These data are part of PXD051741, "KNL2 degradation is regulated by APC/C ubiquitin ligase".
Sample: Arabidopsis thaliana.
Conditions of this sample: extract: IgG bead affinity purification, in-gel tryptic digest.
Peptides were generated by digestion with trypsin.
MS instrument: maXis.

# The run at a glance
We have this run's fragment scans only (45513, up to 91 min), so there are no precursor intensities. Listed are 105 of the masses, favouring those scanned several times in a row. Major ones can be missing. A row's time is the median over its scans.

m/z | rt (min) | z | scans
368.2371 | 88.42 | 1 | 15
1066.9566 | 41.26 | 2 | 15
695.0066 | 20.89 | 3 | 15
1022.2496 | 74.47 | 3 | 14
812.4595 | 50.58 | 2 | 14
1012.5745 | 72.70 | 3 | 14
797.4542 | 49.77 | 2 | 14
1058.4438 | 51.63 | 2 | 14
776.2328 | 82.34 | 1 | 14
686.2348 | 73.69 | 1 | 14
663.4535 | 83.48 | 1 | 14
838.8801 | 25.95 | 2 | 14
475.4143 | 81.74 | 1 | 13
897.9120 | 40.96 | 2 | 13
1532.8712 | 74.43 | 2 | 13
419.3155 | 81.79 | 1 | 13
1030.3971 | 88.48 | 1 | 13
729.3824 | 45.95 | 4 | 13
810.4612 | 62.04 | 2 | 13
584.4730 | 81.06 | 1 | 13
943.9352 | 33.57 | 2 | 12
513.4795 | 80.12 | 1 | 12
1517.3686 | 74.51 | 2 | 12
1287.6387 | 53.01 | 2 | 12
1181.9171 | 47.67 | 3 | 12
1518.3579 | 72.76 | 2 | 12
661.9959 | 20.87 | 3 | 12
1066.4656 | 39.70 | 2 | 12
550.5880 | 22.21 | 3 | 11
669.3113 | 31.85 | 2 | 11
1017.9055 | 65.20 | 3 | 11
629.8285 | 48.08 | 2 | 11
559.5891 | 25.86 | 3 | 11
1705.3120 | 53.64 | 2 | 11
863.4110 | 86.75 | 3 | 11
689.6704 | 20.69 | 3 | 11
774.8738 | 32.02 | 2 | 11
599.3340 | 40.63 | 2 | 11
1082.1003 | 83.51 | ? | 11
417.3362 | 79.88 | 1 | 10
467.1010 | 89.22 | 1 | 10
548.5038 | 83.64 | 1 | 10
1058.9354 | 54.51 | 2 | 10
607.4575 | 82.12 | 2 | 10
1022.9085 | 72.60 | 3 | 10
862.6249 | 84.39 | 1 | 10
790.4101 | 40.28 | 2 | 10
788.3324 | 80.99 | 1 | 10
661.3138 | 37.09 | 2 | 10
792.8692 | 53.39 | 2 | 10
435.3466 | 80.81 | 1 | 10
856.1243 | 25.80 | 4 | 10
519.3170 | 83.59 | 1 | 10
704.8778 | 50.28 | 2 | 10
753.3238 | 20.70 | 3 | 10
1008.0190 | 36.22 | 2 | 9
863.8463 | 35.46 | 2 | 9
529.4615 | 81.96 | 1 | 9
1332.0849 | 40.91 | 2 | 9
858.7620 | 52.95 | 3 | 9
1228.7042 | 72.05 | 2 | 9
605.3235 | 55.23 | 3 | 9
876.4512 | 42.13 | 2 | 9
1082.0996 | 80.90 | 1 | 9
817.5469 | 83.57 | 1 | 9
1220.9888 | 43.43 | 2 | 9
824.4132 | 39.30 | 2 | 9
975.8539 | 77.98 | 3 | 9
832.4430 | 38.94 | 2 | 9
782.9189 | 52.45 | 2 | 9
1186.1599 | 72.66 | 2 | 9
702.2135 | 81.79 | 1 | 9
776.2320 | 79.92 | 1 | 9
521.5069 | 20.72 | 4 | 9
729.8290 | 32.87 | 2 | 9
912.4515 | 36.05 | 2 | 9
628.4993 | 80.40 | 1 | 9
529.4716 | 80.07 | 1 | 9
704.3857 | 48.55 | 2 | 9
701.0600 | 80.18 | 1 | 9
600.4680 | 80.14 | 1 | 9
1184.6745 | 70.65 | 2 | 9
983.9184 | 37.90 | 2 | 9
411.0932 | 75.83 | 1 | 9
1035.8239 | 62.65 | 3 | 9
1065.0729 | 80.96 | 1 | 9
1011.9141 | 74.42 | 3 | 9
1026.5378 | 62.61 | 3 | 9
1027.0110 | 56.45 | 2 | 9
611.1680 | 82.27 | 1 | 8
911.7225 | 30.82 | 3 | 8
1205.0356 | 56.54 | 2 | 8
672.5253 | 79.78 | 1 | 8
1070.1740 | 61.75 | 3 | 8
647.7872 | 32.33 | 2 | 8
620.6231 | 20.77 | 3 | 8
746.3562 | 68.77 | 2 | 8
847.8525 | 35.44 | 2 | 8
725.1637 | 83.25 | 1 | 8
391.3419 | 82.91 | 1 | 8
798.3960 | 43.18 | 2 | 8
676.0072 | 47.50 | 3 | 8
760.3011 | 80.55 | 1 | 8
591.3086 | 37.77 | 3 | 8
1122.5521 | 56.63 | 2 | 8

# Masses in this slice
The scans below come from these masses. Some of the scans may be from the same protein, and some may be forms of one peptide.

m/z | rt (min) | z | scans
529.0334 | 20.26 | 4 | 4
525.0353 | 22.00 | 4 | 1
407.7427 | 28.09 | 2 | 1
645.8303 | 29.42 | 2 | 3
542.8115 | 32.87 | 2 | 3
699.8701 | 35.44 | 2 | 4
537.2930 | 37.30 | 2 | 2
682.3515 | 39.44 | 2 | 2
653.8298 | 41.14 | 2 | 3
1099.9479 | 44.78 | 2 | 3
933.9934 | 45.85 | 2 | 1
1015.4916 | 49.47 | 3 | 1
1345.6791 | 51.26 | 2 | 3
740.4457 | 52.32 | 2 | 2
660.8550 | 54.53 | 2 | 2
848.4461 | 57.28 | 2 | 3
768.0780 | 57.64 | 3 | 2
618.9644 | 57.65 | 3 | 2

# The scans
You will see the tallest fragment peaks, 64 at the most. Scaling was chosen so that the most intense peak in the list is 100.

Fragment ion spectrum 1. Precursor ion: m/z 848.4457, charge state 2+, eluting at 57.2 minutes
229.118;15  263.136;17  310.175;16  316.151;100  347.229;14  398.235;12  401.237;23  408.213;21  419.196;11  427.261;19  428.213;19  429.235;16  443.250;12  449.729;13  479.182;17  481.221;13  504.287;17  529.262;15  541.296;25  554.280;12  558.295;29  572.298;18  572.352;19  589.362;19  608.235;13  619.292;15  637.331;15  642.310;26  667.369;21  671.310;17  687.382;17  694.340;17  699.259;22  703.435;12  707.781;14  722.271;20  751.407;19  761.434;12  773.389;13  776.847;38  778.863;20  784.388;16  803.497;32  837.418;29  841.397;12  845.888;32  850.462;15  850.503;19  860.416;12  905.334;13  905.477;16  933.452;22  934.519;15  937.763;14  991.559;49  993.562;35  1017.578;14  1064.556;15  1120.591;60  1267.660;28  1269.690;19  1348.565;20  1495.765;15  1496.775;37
Interpretation: TVDIFEGMTLLELSK (confidence 0.99)
Interpreted peaks: 316.15 is b3 | 347.23 is y3 | 401.24 is a4 | 429.24 is b4 | 443.25 is int(LELS) | 558.30 is b5-H2O | 589.36 is y5 | 803.50 is y7 | 934.52 is y8 | 991.56 is y9 | 1120.59 is y10 | 1267.66 is y11 | 1495.77 is y13

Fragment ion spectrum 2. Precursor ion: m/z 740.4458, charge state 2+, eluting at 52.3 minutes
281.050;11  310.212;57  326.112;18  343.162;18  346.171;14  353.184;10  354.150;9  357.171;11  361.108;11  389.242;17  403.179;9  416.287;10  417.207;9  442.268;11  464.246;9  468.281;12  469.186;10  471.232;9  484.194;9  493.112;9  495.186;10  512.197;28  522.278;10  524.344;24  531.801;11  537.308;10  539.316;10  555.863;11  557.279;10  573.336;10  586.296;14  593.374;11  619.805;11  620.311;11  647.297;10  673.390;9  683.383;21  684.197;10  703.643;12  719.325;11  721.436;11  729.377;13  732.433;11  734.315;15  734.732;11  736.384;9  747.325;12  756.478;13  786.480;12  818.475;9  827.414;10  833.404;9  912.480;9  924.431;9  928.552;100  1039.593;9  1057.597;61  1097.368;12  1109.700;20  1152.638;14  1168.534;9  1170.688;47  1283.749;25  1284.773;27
Interpretation: PVILEPVMLVELK (confidence 0.98)
Interpreted peaks: 310.21 is b3 | 389.24 is y3 | 732.43 is y6 | 928.55 is y8 | 1039.59 is y9-H2O | 1057.60 is y9 | 1170.69 is y10 | 1283.75 is y11

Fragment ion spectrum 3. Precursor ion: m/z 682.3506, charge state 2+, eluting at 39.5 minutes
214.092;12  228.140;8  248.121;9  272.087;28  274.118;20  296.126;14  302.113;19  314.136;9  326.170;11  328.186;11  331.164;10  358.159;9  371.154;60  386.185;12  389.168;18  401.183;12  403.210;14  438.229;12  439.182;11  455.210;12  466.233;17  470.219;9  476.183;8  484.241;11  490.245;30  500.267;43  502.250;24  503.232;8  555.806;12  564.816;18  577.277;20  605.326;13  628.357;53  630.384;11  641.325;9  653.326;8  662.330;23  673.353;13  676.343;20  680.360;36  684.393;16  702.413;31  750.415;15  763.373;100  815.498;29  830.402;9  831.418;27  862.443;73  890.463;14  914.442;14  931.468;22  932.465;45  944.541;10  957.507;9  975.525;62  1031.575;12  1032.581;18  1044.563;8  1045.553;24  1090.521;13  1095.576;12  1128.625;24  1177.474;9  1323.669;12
Interpretation: DSSVLVSVSSPMR (confidence 0.99)
Interpreted peaks: 272.09 is b3-H2O | 371.15 is b4-H2O | 386.19 is y3-NH3 | 389.17 is b4 | 403.21 is y3 | 484.24 is b5-H2O | 490.25 is y4 | 502.25 is b5 | 577.28 is y5 | 676.34 is y6 | 763.37 is y7 | 862.44 is y8 | 957.51 is y9-H2O | 975.53 is y9

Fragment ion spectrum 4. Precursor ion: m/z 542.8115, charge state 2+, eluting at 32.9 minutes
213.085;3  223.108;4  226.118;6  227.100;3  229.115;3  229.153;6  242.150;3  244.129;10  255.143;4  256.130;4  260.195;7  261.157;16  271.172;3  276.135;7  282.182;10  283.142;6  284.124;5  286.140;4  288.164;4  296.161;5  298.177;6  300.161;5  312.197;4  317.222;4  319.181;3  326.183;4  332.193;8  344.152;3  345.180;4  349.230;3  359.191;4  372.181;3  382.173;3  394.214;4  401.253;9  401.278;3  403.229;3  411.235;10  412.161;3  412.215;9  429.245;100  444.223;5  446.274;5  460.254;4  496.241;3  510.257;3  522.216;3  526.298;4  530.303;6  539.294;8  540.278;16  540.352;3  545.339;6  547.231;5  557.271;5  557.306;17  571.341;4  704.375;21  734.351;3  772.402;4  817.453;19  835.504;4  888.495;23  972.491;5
Interpretation: VPALFQPANK (confidence 0.99)
Interpreted peaks: 226.12 is int(QP) | 244.13 is y2-NH3 | 261.16 is y2 | 276.14 is int(FQ) | 282.18 is int(PAL) | 283.14 is int(PAN) | 332.19 is y3 | 411.24 is y4-H2O | 412.22 is y4-NH3 | 429.25 is y4 | 444.22 is int(FQPA) | 460.25 is int(ALFQ) | 540.28 is y5-NH3 | 557.31 is y5 | 704.38 is y6 | 817.45 is y7 | 888.50 is y8

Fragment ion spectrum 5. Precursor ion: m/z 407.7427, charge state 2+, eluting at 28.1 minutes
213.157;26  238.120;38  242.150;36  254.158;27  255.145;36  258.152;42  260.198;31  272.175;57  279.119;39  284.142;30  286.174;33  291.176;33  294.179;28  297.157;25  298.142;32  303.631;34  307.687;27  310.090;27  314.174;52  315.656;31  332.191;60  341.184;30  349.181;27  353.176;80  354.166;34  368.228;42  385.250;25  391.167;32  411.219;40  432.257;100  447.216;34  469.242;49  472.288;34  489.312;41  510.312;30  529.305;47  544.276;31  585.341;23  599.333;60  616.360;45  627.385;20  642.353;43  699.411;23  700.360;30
Interpretation: none found

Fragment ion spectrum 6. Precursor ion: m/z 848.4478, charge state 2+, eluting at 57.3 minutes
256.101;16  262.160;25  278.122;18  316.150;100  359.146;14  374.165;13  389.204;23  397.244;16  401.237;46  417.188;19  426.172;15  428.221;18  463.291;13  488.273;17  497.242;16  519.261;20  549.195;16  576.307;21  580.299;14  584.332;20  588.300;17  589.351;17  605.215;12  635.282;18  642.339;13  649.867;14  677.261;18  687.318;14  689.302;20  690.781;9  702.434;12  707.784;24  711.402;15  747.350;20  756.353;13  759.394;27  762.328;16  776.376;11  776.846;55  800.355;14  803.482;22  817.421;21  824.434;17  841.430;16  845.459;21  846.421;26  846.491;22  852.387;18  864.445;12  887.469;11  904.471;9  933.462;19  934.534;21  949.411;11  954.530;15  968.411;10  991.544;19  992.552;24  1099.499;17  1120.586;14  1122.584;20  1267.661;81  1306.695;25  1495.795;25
Same precursor as scan 1 and at about the same time. Shared peaks include that scan's b3, y5, y7, y8, y9, y10, y11 and y13.
Interpretation: TVDIFEGMTLLELSK (confidence 0.99)
Interpreted peaks: 316.15 is b3 | 576.31 is b5 | 589.35 is y5 | 702.43 is y6 | 803.48 is y7 | 934.53 is y8 | 991.54 is y9 | 1120.59 is y10 | 1267.66 is y11 | 1495.80 is y13

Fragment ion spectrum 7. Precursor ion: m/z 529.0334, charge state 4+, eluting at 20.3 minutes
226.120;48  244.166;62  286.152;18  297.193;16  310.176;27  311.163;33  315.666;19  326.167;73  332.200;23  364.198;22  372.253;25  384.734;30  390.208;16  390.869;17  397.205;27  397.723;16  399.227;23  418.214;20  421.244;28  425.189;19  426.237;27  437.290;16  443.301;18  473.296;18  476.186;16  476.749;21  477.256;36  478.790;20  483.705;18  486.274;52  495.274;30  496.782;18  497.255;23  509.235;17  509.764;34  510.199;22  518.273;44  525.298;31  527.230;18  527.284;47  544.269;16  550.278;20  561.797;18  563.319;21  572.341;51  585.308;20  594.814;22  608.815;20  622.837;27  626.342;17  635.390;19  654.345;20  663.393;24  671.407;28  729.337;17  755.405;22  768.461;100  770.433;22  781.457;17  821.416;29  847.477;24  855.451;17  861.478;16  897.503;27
Interpretation: RKPM[Oxidation]PTPQTYEPVEAKPK (confidence 0.99)
Interpreted peaks: 244.17 is y2 | 297.19 is int(AKP) | 364.20 is b6++ | 372.25 is y3 | 384.73 is y7++ | 397.21 is int(PVEA) | 426.24 is int(EAKP) | 443.30 is y4 | 476.75 is b8++ | 518.27 is b9-H2O++ | 527.28 is b9++ | 572.34 is y5 | 608.82 is b10++ | 626.34 is b5 | 663.39 is b6-CH4SO | 671.41 is y6 | 768.46 is y7 | 897.50 is y8

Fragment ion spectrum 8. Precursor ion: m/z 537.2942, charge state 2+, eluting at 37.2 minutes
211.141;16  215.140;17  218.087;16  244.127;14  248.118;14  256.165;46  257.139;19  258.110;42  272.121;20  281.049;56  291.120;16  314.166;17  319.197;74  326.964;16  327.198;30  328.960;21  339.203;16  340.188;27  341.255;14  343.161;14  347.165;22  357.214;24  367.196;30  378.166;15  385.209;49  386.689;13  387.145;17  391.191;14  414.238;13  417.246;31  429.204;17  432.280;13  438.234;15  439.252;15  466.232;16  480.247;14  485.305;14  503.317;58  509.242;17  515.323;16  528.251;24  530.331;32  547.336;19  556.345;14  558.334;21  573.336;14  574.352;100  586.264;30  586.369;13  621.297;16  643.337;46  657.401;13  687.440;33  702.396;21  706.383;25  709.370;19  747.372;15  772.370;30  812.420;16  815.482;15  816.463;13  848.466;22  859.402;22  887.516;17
Interpretation: DAAEIAALATK (confidence 0.99)
Interpreted peaks: 256.17 is int(IAA) | 258.11 is b3 | 272.12 is int(AAE) | 319.20 is y3 | 357.21 is int(ALAT) | 385.21 is int(AAEI) | 387.15 is b4 | 432.28 is y4 | 485.31 is y5-H2O | 503.32 is y5 | 556.35 is y6-H2O | 574.35 is y6 | 687.44 is y7 | 887.52 is y9

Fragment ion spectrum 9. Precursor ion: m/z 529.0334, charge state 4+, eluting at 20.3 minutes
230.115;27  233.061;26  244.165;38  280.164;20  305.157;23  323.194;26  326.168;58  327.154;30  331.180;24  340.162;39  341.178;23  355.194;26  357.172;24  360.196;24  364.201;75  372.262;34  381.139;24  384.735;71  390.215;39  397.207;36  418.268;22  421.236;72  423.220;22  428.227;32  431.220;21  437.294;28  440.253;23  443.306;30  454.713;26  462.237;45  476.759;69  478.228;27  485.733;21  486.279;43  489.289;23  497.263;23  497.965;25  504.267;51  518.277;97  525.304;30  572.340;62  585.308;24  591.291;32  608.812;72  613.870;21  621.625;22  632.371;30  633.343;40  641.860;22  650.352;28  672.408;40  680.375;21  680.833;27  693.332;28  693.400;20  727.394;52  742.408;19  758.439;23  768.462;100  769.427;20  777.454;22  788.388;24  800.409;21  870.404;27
Same precursor as scan 7 and at about the same time. The peaks in common include that scan's b6++, b8++, b10++, y2, y3, y5, y7 and y7++.
Interpretation: RKPM[Oxidation]PTPQTYEPVEAKPK (confidence 0.90)
Interpreted peaks: 244.17 is y2 | 355.19 is b6-H2O++ | 364.20 is b6++ | 372.26 is y3 | 384.74 is y7++ | 397.21 is int(PVEA) | 440.25 is y8-H2O++ | 476.76 is b8++ | 518.28 is b9-H2O++ | 525.30 is int(PVEAK) | 572.34 is y5 | 608.81 is b10++ | 727.39 is b6 | 768.46 is y7

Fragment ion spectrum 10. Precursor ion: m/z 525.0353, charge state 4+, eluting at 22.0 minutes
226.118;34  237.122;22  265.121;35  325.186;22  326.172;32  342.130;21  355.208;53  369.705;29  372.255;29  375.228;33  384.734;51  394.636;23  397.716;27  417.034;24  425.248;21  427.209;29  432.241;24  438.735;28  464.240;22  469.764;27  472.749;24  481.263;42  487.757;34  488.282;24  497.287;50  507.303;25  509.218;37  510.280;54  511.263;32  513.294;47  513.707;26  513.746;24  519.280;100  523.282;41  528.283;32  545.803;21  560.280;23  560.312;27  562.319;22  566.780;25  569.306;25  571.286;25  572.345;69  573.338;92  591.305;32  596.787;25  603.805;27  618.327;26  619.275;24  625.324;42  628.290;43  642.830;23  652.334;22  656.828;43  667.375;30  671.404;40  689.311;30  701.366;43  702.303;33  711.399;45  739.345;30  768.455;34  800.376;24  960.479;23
Against scan 7, the neutral mass is about 15.99 Da lighter. The peaks in common include that scan's y3, y5, y6, y7 and y7++. Shifted by that mass, divided by the ion's charge: scan 7's b9++ to 519.28.
Interpretation: RKPMPTPQTYEPVEAKPK (confidence 0.90)
Interpreted peaks: 326.17 is int(EPV) | 372.26 is y3 | 384.73 is y7++ | 510.28 is b9-H2O++ | 513.29 is b4 | 519.28 is b9++ | 572.35 is y5 | 656.83 is b11-NH3++ | 671.40 is y6 | 711.40 is b6 | 768.46 is y7

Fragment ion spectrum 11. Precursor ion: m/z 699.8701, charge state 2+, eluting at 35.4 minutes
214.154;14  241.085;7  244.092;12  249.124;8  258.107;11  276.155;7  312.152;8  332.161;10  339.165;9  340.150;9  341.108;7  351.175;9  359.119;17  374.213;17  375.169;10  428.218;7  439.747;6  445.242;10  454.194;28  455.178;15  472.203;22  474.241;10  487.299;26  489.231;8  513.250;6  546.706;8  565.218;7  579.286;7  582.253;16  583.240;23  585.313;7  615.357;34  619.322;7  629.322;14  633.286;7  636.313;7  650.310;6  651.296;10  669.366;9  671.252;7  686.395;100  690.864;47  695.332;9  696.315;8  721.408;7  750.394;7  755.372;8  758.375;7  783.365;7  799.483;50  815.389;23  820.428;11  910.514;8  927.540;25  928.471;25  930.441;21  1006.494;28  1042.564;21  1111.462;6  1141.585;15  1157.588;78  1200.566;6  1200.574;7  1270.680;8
Interpretation: QIDDQIAQLQAR (confidence 0.99)
Interpreted peaks: 214.15 is a2 | 244.09 is int(DQ) | 339.17 is b3-H2O | 340.15 is b3-NH3 | 359.12 is int(DDQ) | 374.21 is y3 | 454.19 is b4-H2O | 455.18 is b4-NH3 | 472.20 is b4 | 487.30 is y4 | 582.25 is b5-H2O | 583.24 is b5-NH3 | 615.36 is y5 | 669.37 is y6-NH3 | 686.40 is y6 | 690.86 is precursor-H2O++ | 695.33 is b6-H2O | 696.32 is b6-NH3 | 799.48 is y7 | 910.51 is y8-NH3 | 927.54 is y8 | 1042.56 is y9 | 1157.59 is y10 | 1270.68 is y11

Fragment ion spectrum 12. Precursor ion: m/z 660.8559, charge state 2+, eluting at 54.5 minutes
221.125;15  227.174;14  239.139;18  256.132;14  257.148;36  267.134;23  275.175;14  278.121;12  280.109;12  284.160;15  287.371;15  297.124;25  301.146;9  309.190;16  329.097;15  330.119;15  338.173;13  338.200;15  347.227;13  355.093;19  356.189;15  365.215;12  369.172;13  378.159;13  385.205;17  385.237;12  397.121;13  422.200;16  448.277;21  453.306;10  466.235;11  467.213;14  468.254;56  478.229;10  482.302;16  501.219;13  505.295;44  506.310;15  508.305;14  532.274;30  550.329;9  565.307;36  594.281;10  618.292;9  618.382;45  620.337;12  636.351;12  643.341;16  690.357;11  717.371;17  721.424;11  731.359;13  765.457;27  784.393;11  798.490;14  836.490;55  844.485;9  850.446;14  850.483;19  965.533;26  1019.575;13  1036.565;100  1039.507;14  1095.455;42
Interpretation: ILTGYAHVYQR (confidence 0.30)
Interpreted peaks: 227.17 is b2 | 385.24 is b4 | 466.24 is y3 | 565.31 is y4

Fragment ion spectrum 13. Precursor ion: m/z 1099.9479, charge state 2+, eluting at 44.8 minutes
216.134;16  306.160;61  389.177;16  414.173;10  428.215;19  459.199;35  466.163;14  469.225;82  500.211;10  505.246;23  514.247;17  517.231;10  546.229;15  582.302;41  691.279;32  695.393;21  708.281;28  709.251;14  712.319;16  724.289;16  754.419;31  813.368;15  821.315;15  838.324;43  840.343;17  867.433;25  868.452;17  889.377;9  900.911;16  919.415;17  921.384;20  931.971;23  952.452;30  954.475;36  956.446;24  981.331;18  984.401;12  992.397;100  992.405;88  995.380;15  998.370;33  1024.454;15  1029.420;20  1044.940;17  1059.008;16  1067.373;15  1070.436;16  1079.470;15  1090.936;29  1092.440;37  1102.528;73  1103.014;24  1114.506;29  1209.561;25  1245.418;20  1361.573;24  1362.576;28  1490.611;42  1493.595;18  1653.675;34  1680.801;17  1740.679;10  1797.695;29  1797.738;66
Interpretation: NTWGSYEC[Carbamidomethyl]SC[Carbamidomethyl]SGDLLYMR (confidence 0.99)
Interpreted peaks: 306.16 is y2 | 459.20 is b4 | 469.23 is y3 | 546.23 is b5 | 582.30 is y4 | 691.28 is b6-H2O | 695.39 is y5 | 821.32 is b7-NH3 | 867.43 is y7 | 954.48 is y8 | 981.33 is b8-NH3 | 992.41 is y16++ | 998.37 is b8 | 1090.94 is precursor-H2O++ | 1114.51 is y9 | 1245.42 is b10 | 1361.57 is y11 | 1362.58 is y11 M+1 | 1490.61 is y12 | 1653.68 is y13 | 1740.68 is y14 | 1797.74 is y15

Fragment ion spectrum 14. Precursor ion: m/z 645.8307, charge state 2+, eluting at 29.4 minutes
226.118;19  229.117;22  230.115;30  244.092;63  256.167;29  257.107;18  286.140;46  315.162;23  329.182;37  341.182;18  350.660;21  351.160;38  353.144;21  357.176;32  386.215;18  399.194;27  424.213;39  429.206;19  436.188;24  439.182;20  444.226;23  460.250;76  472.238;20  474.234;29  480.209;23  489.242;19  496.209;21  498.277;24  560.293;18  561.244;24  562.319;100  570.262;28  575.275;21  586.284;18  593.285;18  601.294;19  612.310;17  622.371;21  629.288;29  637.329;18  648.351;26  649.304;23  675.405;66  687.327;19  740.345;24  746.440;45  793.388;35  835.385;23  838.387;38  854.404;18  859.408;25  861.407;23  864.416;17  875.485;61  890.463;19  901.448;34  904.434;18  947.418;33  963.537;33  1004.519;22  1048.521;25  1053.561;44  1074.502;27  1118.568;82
Interpretation: TAGGEEALSNITK (confidence 0.99)
Interpreted peaks: 230.12 is b3 | 244.09 is int(GGE) | 329.18 is int(NIT) | 562.32 is y5 | 675.41 is y6 | 746.44 is y7 | 875.49 is y8 | 1004.52 is y9 | 1118.57 is y11

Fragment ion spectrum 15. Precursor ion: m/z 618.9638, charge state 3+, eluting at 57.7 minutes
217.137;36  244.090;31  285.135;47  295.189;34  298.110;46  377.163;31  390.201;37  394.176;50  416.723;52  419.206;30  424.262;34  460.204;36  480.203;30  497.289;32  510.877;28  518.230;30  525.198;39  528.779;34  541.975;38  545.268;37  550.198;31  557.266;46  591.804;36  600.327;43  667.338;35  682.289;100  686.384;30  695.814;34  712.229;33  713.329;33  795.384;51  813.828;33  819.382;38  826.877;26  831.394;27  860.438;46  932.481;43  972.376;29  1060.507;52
Interpretation: SLLDHFFAELGTMDMK (confidence 0.60)
Interpreted peaks: 682.29 is y6 | 795.38 is y7 | 819.38 is y14-NH3++ | 860.44 is b7 | 1060.51 is b9

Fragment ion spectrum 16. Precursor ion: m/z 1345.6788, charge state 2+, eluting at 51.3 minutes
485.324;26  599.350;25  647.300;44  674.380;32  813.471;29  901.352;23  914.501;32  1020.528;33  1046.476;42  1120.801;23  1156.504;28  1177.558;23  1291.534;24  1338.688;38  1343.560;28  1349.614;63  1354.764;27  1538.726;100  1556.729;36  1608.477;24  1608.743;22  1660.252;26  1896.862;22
Interpretation: unassigned

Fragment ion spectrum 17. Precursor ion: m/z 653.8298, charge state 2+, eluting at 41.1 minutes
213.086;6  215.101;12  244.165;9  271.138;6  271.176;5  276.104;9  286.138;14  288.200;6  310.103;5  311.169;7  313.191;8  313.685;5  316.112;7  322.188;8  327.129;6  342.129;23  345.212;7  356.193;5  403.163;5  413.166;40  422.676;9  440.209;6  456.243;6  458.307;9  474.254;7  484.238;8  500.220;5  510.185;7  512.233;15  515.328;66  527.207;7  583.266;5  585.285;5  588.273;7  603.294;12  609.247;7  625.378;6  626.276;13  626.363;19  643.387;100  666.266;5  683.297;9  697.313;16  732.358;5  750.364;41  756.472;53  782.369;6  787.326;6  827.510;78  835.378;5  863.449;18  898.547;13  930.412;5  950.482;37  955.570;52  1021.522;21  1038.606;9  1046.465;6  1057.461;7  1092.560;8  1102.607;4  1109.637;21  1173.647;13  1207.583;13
Interpretation: VDAASLFEETPK (confidence 0.99)
Interpreted peaks: 215.10 is b2 | 244.17 is y2 | 286.14 is b3 | 345.21 is y3 | 456.24 is y4-H2O | 474.25 is y4 | 585.29 is y5-H2O | 603.29 is y5 | 732.36 is y6-H2O | 750.36 is y6 | 863.45 is y7 | 950.48 is y8 | 1021.52 is y9 | 1092.56 is y10 | 1207.58 is y11

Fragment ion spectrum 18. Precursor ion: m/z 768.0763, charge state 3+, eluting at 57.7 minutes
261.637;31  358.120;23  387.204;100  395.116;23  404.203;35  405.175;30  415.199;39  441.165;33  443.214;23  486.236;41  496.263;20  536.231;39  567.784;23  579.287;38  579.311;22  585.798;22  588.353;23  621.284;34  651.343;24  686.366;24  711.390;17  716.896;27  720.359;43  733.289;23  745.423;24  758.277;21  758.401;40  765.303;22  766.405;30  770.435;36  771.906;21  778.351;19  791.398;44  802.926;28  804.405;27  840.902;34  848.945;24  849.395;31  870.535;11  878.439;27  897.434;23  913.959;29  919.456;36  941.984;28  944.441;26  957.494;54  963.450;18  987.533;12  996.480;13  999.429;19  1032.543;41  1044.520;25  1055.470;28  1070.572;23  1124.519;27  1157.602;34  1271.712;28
Interpretation: STGLDKLEEALLLQAVDMDLK (confidence 0.90)
Interpreted peaks: 443.21 is int(LEEA) | 579.31 is b11++ | 621.28 is y5 | 720.36 is y6 | 791.40 is y7 | 919.46 is y8 | 1032.54 is y9 | 1044.52 is b10 | 1157.60 is b11

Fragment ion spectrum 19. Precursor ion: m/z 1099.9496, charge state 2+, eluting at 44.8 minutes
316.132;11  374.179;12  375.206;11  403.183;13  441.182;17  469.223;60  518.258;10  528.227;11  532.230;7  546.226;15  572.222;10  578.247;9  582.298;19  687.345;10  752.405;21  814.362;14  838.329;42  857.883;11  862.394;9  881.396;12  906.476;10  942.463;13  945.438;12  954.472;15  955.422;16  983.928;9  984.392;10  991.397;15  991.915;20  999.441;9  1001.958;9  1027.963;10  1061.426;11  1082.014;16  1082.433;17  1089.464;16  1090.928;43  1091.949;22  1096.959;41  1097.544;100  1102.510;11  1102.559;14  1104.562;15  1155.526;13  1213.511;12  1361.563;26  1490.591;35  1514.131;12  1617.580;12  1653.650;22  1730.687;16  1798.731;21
Same precursor as scan 13 and at about the same time. The peaks in common include scan 13's b5, y3, y4, y8, y11, y12 and y13.
Interpretation: NTWGSYEC[Carbamidomethyl]SC[Carbamidomethyl]SGDLLYMR (confidence 0.90)
Interpreted peaks: 374.18 is a3 | 441.18 is b4-H2O | 469.22 is y3 | 528.23 is b5-H2O | 546.23 is b5 | 582.30 is y4 | 838.33 is b7 | 954.47 is y8 | 1090.93 is precursor-H2O++ | 1361.56 is y11 | 1490.59 is y12 | 1617.58 is b14 | 1653.65 is y13 | 1730.69 is b15

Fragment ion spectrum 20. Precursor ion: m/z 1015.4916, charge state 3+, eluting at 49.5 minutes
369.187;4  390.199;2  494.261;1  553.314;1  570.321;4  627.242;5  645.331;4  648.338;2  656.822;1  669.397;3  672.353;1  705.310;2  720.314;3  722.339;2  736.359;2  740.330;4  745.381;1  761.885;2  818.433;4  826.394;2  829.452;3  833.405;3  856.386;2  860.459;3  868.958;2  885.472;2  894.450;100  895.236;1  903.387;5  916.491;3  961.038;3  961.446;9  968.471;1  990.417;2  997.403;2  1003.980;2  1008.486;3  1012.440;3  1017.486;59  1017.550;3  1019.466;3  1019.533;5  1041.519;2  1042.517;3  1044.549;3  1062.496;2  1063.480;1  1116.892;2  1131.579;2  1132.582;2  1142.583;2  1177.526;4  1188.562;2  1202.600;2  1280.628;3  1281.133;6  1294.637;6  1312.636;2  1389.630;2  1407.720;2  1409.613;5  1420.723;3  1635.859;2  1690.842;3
Interpretation: AGASAVLVADNVDEPLITMDTPEEDVSSAK (confidence 0.90)
Interpreted peaks: 570.32 is b7 | 669.40 is b8 | 705.31 is y13++ | 961.45 is y9 | 1062.50 is y10 | 1177.53 is y11 | 1188.56 is y22++ | 1294.64 is y24++ | 1312.64 is b14 | 1409.61 is y13 | 1635.86 is b17

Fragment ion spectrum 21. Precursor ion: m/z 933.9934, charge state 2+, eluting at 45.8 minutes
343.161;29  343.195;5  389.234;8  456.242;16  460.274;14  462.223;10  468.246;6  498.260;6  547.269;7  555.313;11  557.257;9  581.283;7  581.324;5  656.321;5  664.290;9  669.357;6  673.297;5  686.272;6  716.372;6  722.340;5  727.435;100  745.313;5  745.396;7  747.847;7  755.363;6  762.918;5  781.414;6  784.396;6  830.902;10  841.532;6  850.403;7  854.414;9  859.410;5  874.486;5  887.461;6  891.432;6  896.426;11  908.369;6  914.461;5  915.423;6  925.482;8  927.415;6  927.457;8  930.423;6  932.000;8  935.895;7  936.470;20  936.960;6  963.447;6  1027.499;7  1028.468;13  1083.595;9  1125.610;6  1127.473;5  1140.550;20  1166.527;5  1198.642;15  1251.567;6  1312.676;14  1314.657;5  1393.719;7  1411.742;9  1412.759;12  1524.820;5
Interpretation: NVEIVNDDQIPGIAELK (confidence 0.99)
Interpreted peaks: 343.16 is b3 | 389.23 is y3 | 456.24 is b4 | 460.27 is y4 | 468.25 is int(PGIAE) | 555.31 is b5 | 669.36 is b6 | 727.44 is y7 | 762.92 is y14++ | 784.40 is b7 | 925.48 is precursor-NH3++ | 1083.60 is y10 | 1140.55 is b10 | 1198.64 is y11 | 1312.68 is y12 | 1393.72 is y13-H2O | 1411.74 is y13 | 1524.82 is y14

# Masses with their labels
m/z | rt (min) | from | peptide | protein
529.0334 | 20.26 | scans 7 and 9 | RKPM[Oxidation]PTPQTYEPVEAKPK | DUF7081 domain-containing protein (A0A5S9XF08)
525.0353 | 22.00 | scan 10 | RKPMPTPQTYEPVEAKPK | DUF7081 domain-containing protein (A0A5S9XF08)
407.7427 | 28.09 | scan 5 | unknown | -
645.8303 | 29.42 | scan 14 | TAGGEEALSNITK | non-specific serine/threonine protein kinase (A0A384L6K2)
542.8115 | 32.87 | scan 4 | VPALFQPANK | DUF7081 domain-containing protein (A0A5S9XF08)
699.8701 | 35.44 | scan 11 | QIDDQIAQLQAR | DUF7081 domain-containing protein (A0A5S9XF08)
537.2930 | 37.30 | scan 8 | DAAEIAALATK | DUF7081 domain-containing protein (A0A5S9XF08)
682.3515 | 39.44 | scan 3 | DSSVLVSVSSPMR | DUF7081 domain-containing protein (A0A5S9XF08)
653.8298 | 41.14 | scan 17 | VDAASLFEETPK | DUF7081 domain-containing protein (A0A5S9XF08)
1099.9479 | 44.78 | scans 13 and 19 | NTWGSYEC[Carbamidomethyl]SC[Carbamidomethyl]SGDLLYMR | VSR4
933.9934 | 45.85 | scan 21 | NVEIVNDDQIPGIAELK | non-specific serine/threonine protein kinase (A0A384L6K2)
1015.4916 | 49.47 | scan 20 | AGASAVLVADNVDEPLITMDTPEEDVSSAK | VSR4 (or a close relative)
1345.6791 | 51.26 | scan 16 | unknown | -
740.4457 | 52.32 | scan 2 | PVILEPVMLVELK | MEFG2 (or a close relative)
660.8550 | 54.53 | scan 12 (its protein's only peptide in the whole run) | ILTGYAHVYQR (only a guess) | Similarity to unknown protein (Q9FNH3), if the peptide is right (rests on one peptide)
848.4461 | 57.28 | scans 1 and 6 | TVDIFEGMTLLELSK | Translation initiation factor IF-2, mitochondrial (Q67ZW2)
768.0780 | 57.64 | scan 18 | STGLDKLEEALLLQAVDMDLK | Translation initiation factor IF-2, mitochondrial (Q67ZW2)
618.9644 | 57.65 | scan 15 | SLLDHFFAELGTMDMK (uncertain) | DRP1A, if the peptide is right

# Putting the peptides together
- Scans 1, 6 and 18: 2 peptides of Translation initiation factor IF-2, mitochondrial (At4g11160, Q67ZW2). These scans cover residues 147-161 and 368-388 of its 743 residues.
- Scans 3, 4, 7, 8, 9, 10, 11 and 17: 6 peptides of DUF7081 domain-containing protein (At3g22520, A0A5S9XF08). These scans cover residues 192-213, 240-257, 386-398, 425-435 and 517-528 of its 600 residues.
- Scans 13, 19 and 20: 2 peptides of Vacuolar-sorting receptor 4 (VSR4, Q56ZQ3). These scans cover residues 115-144 and 536-553 of its 628 residues. 1 of the peptides could also come from a close relative.
- Scans 14 and 21: 2 peptides of non-specific serine/threonine protein kinase (AXX17_At4g16530, A0A384L6K2). These scans cover residues 35-47 and 483-499 of its 551 residues.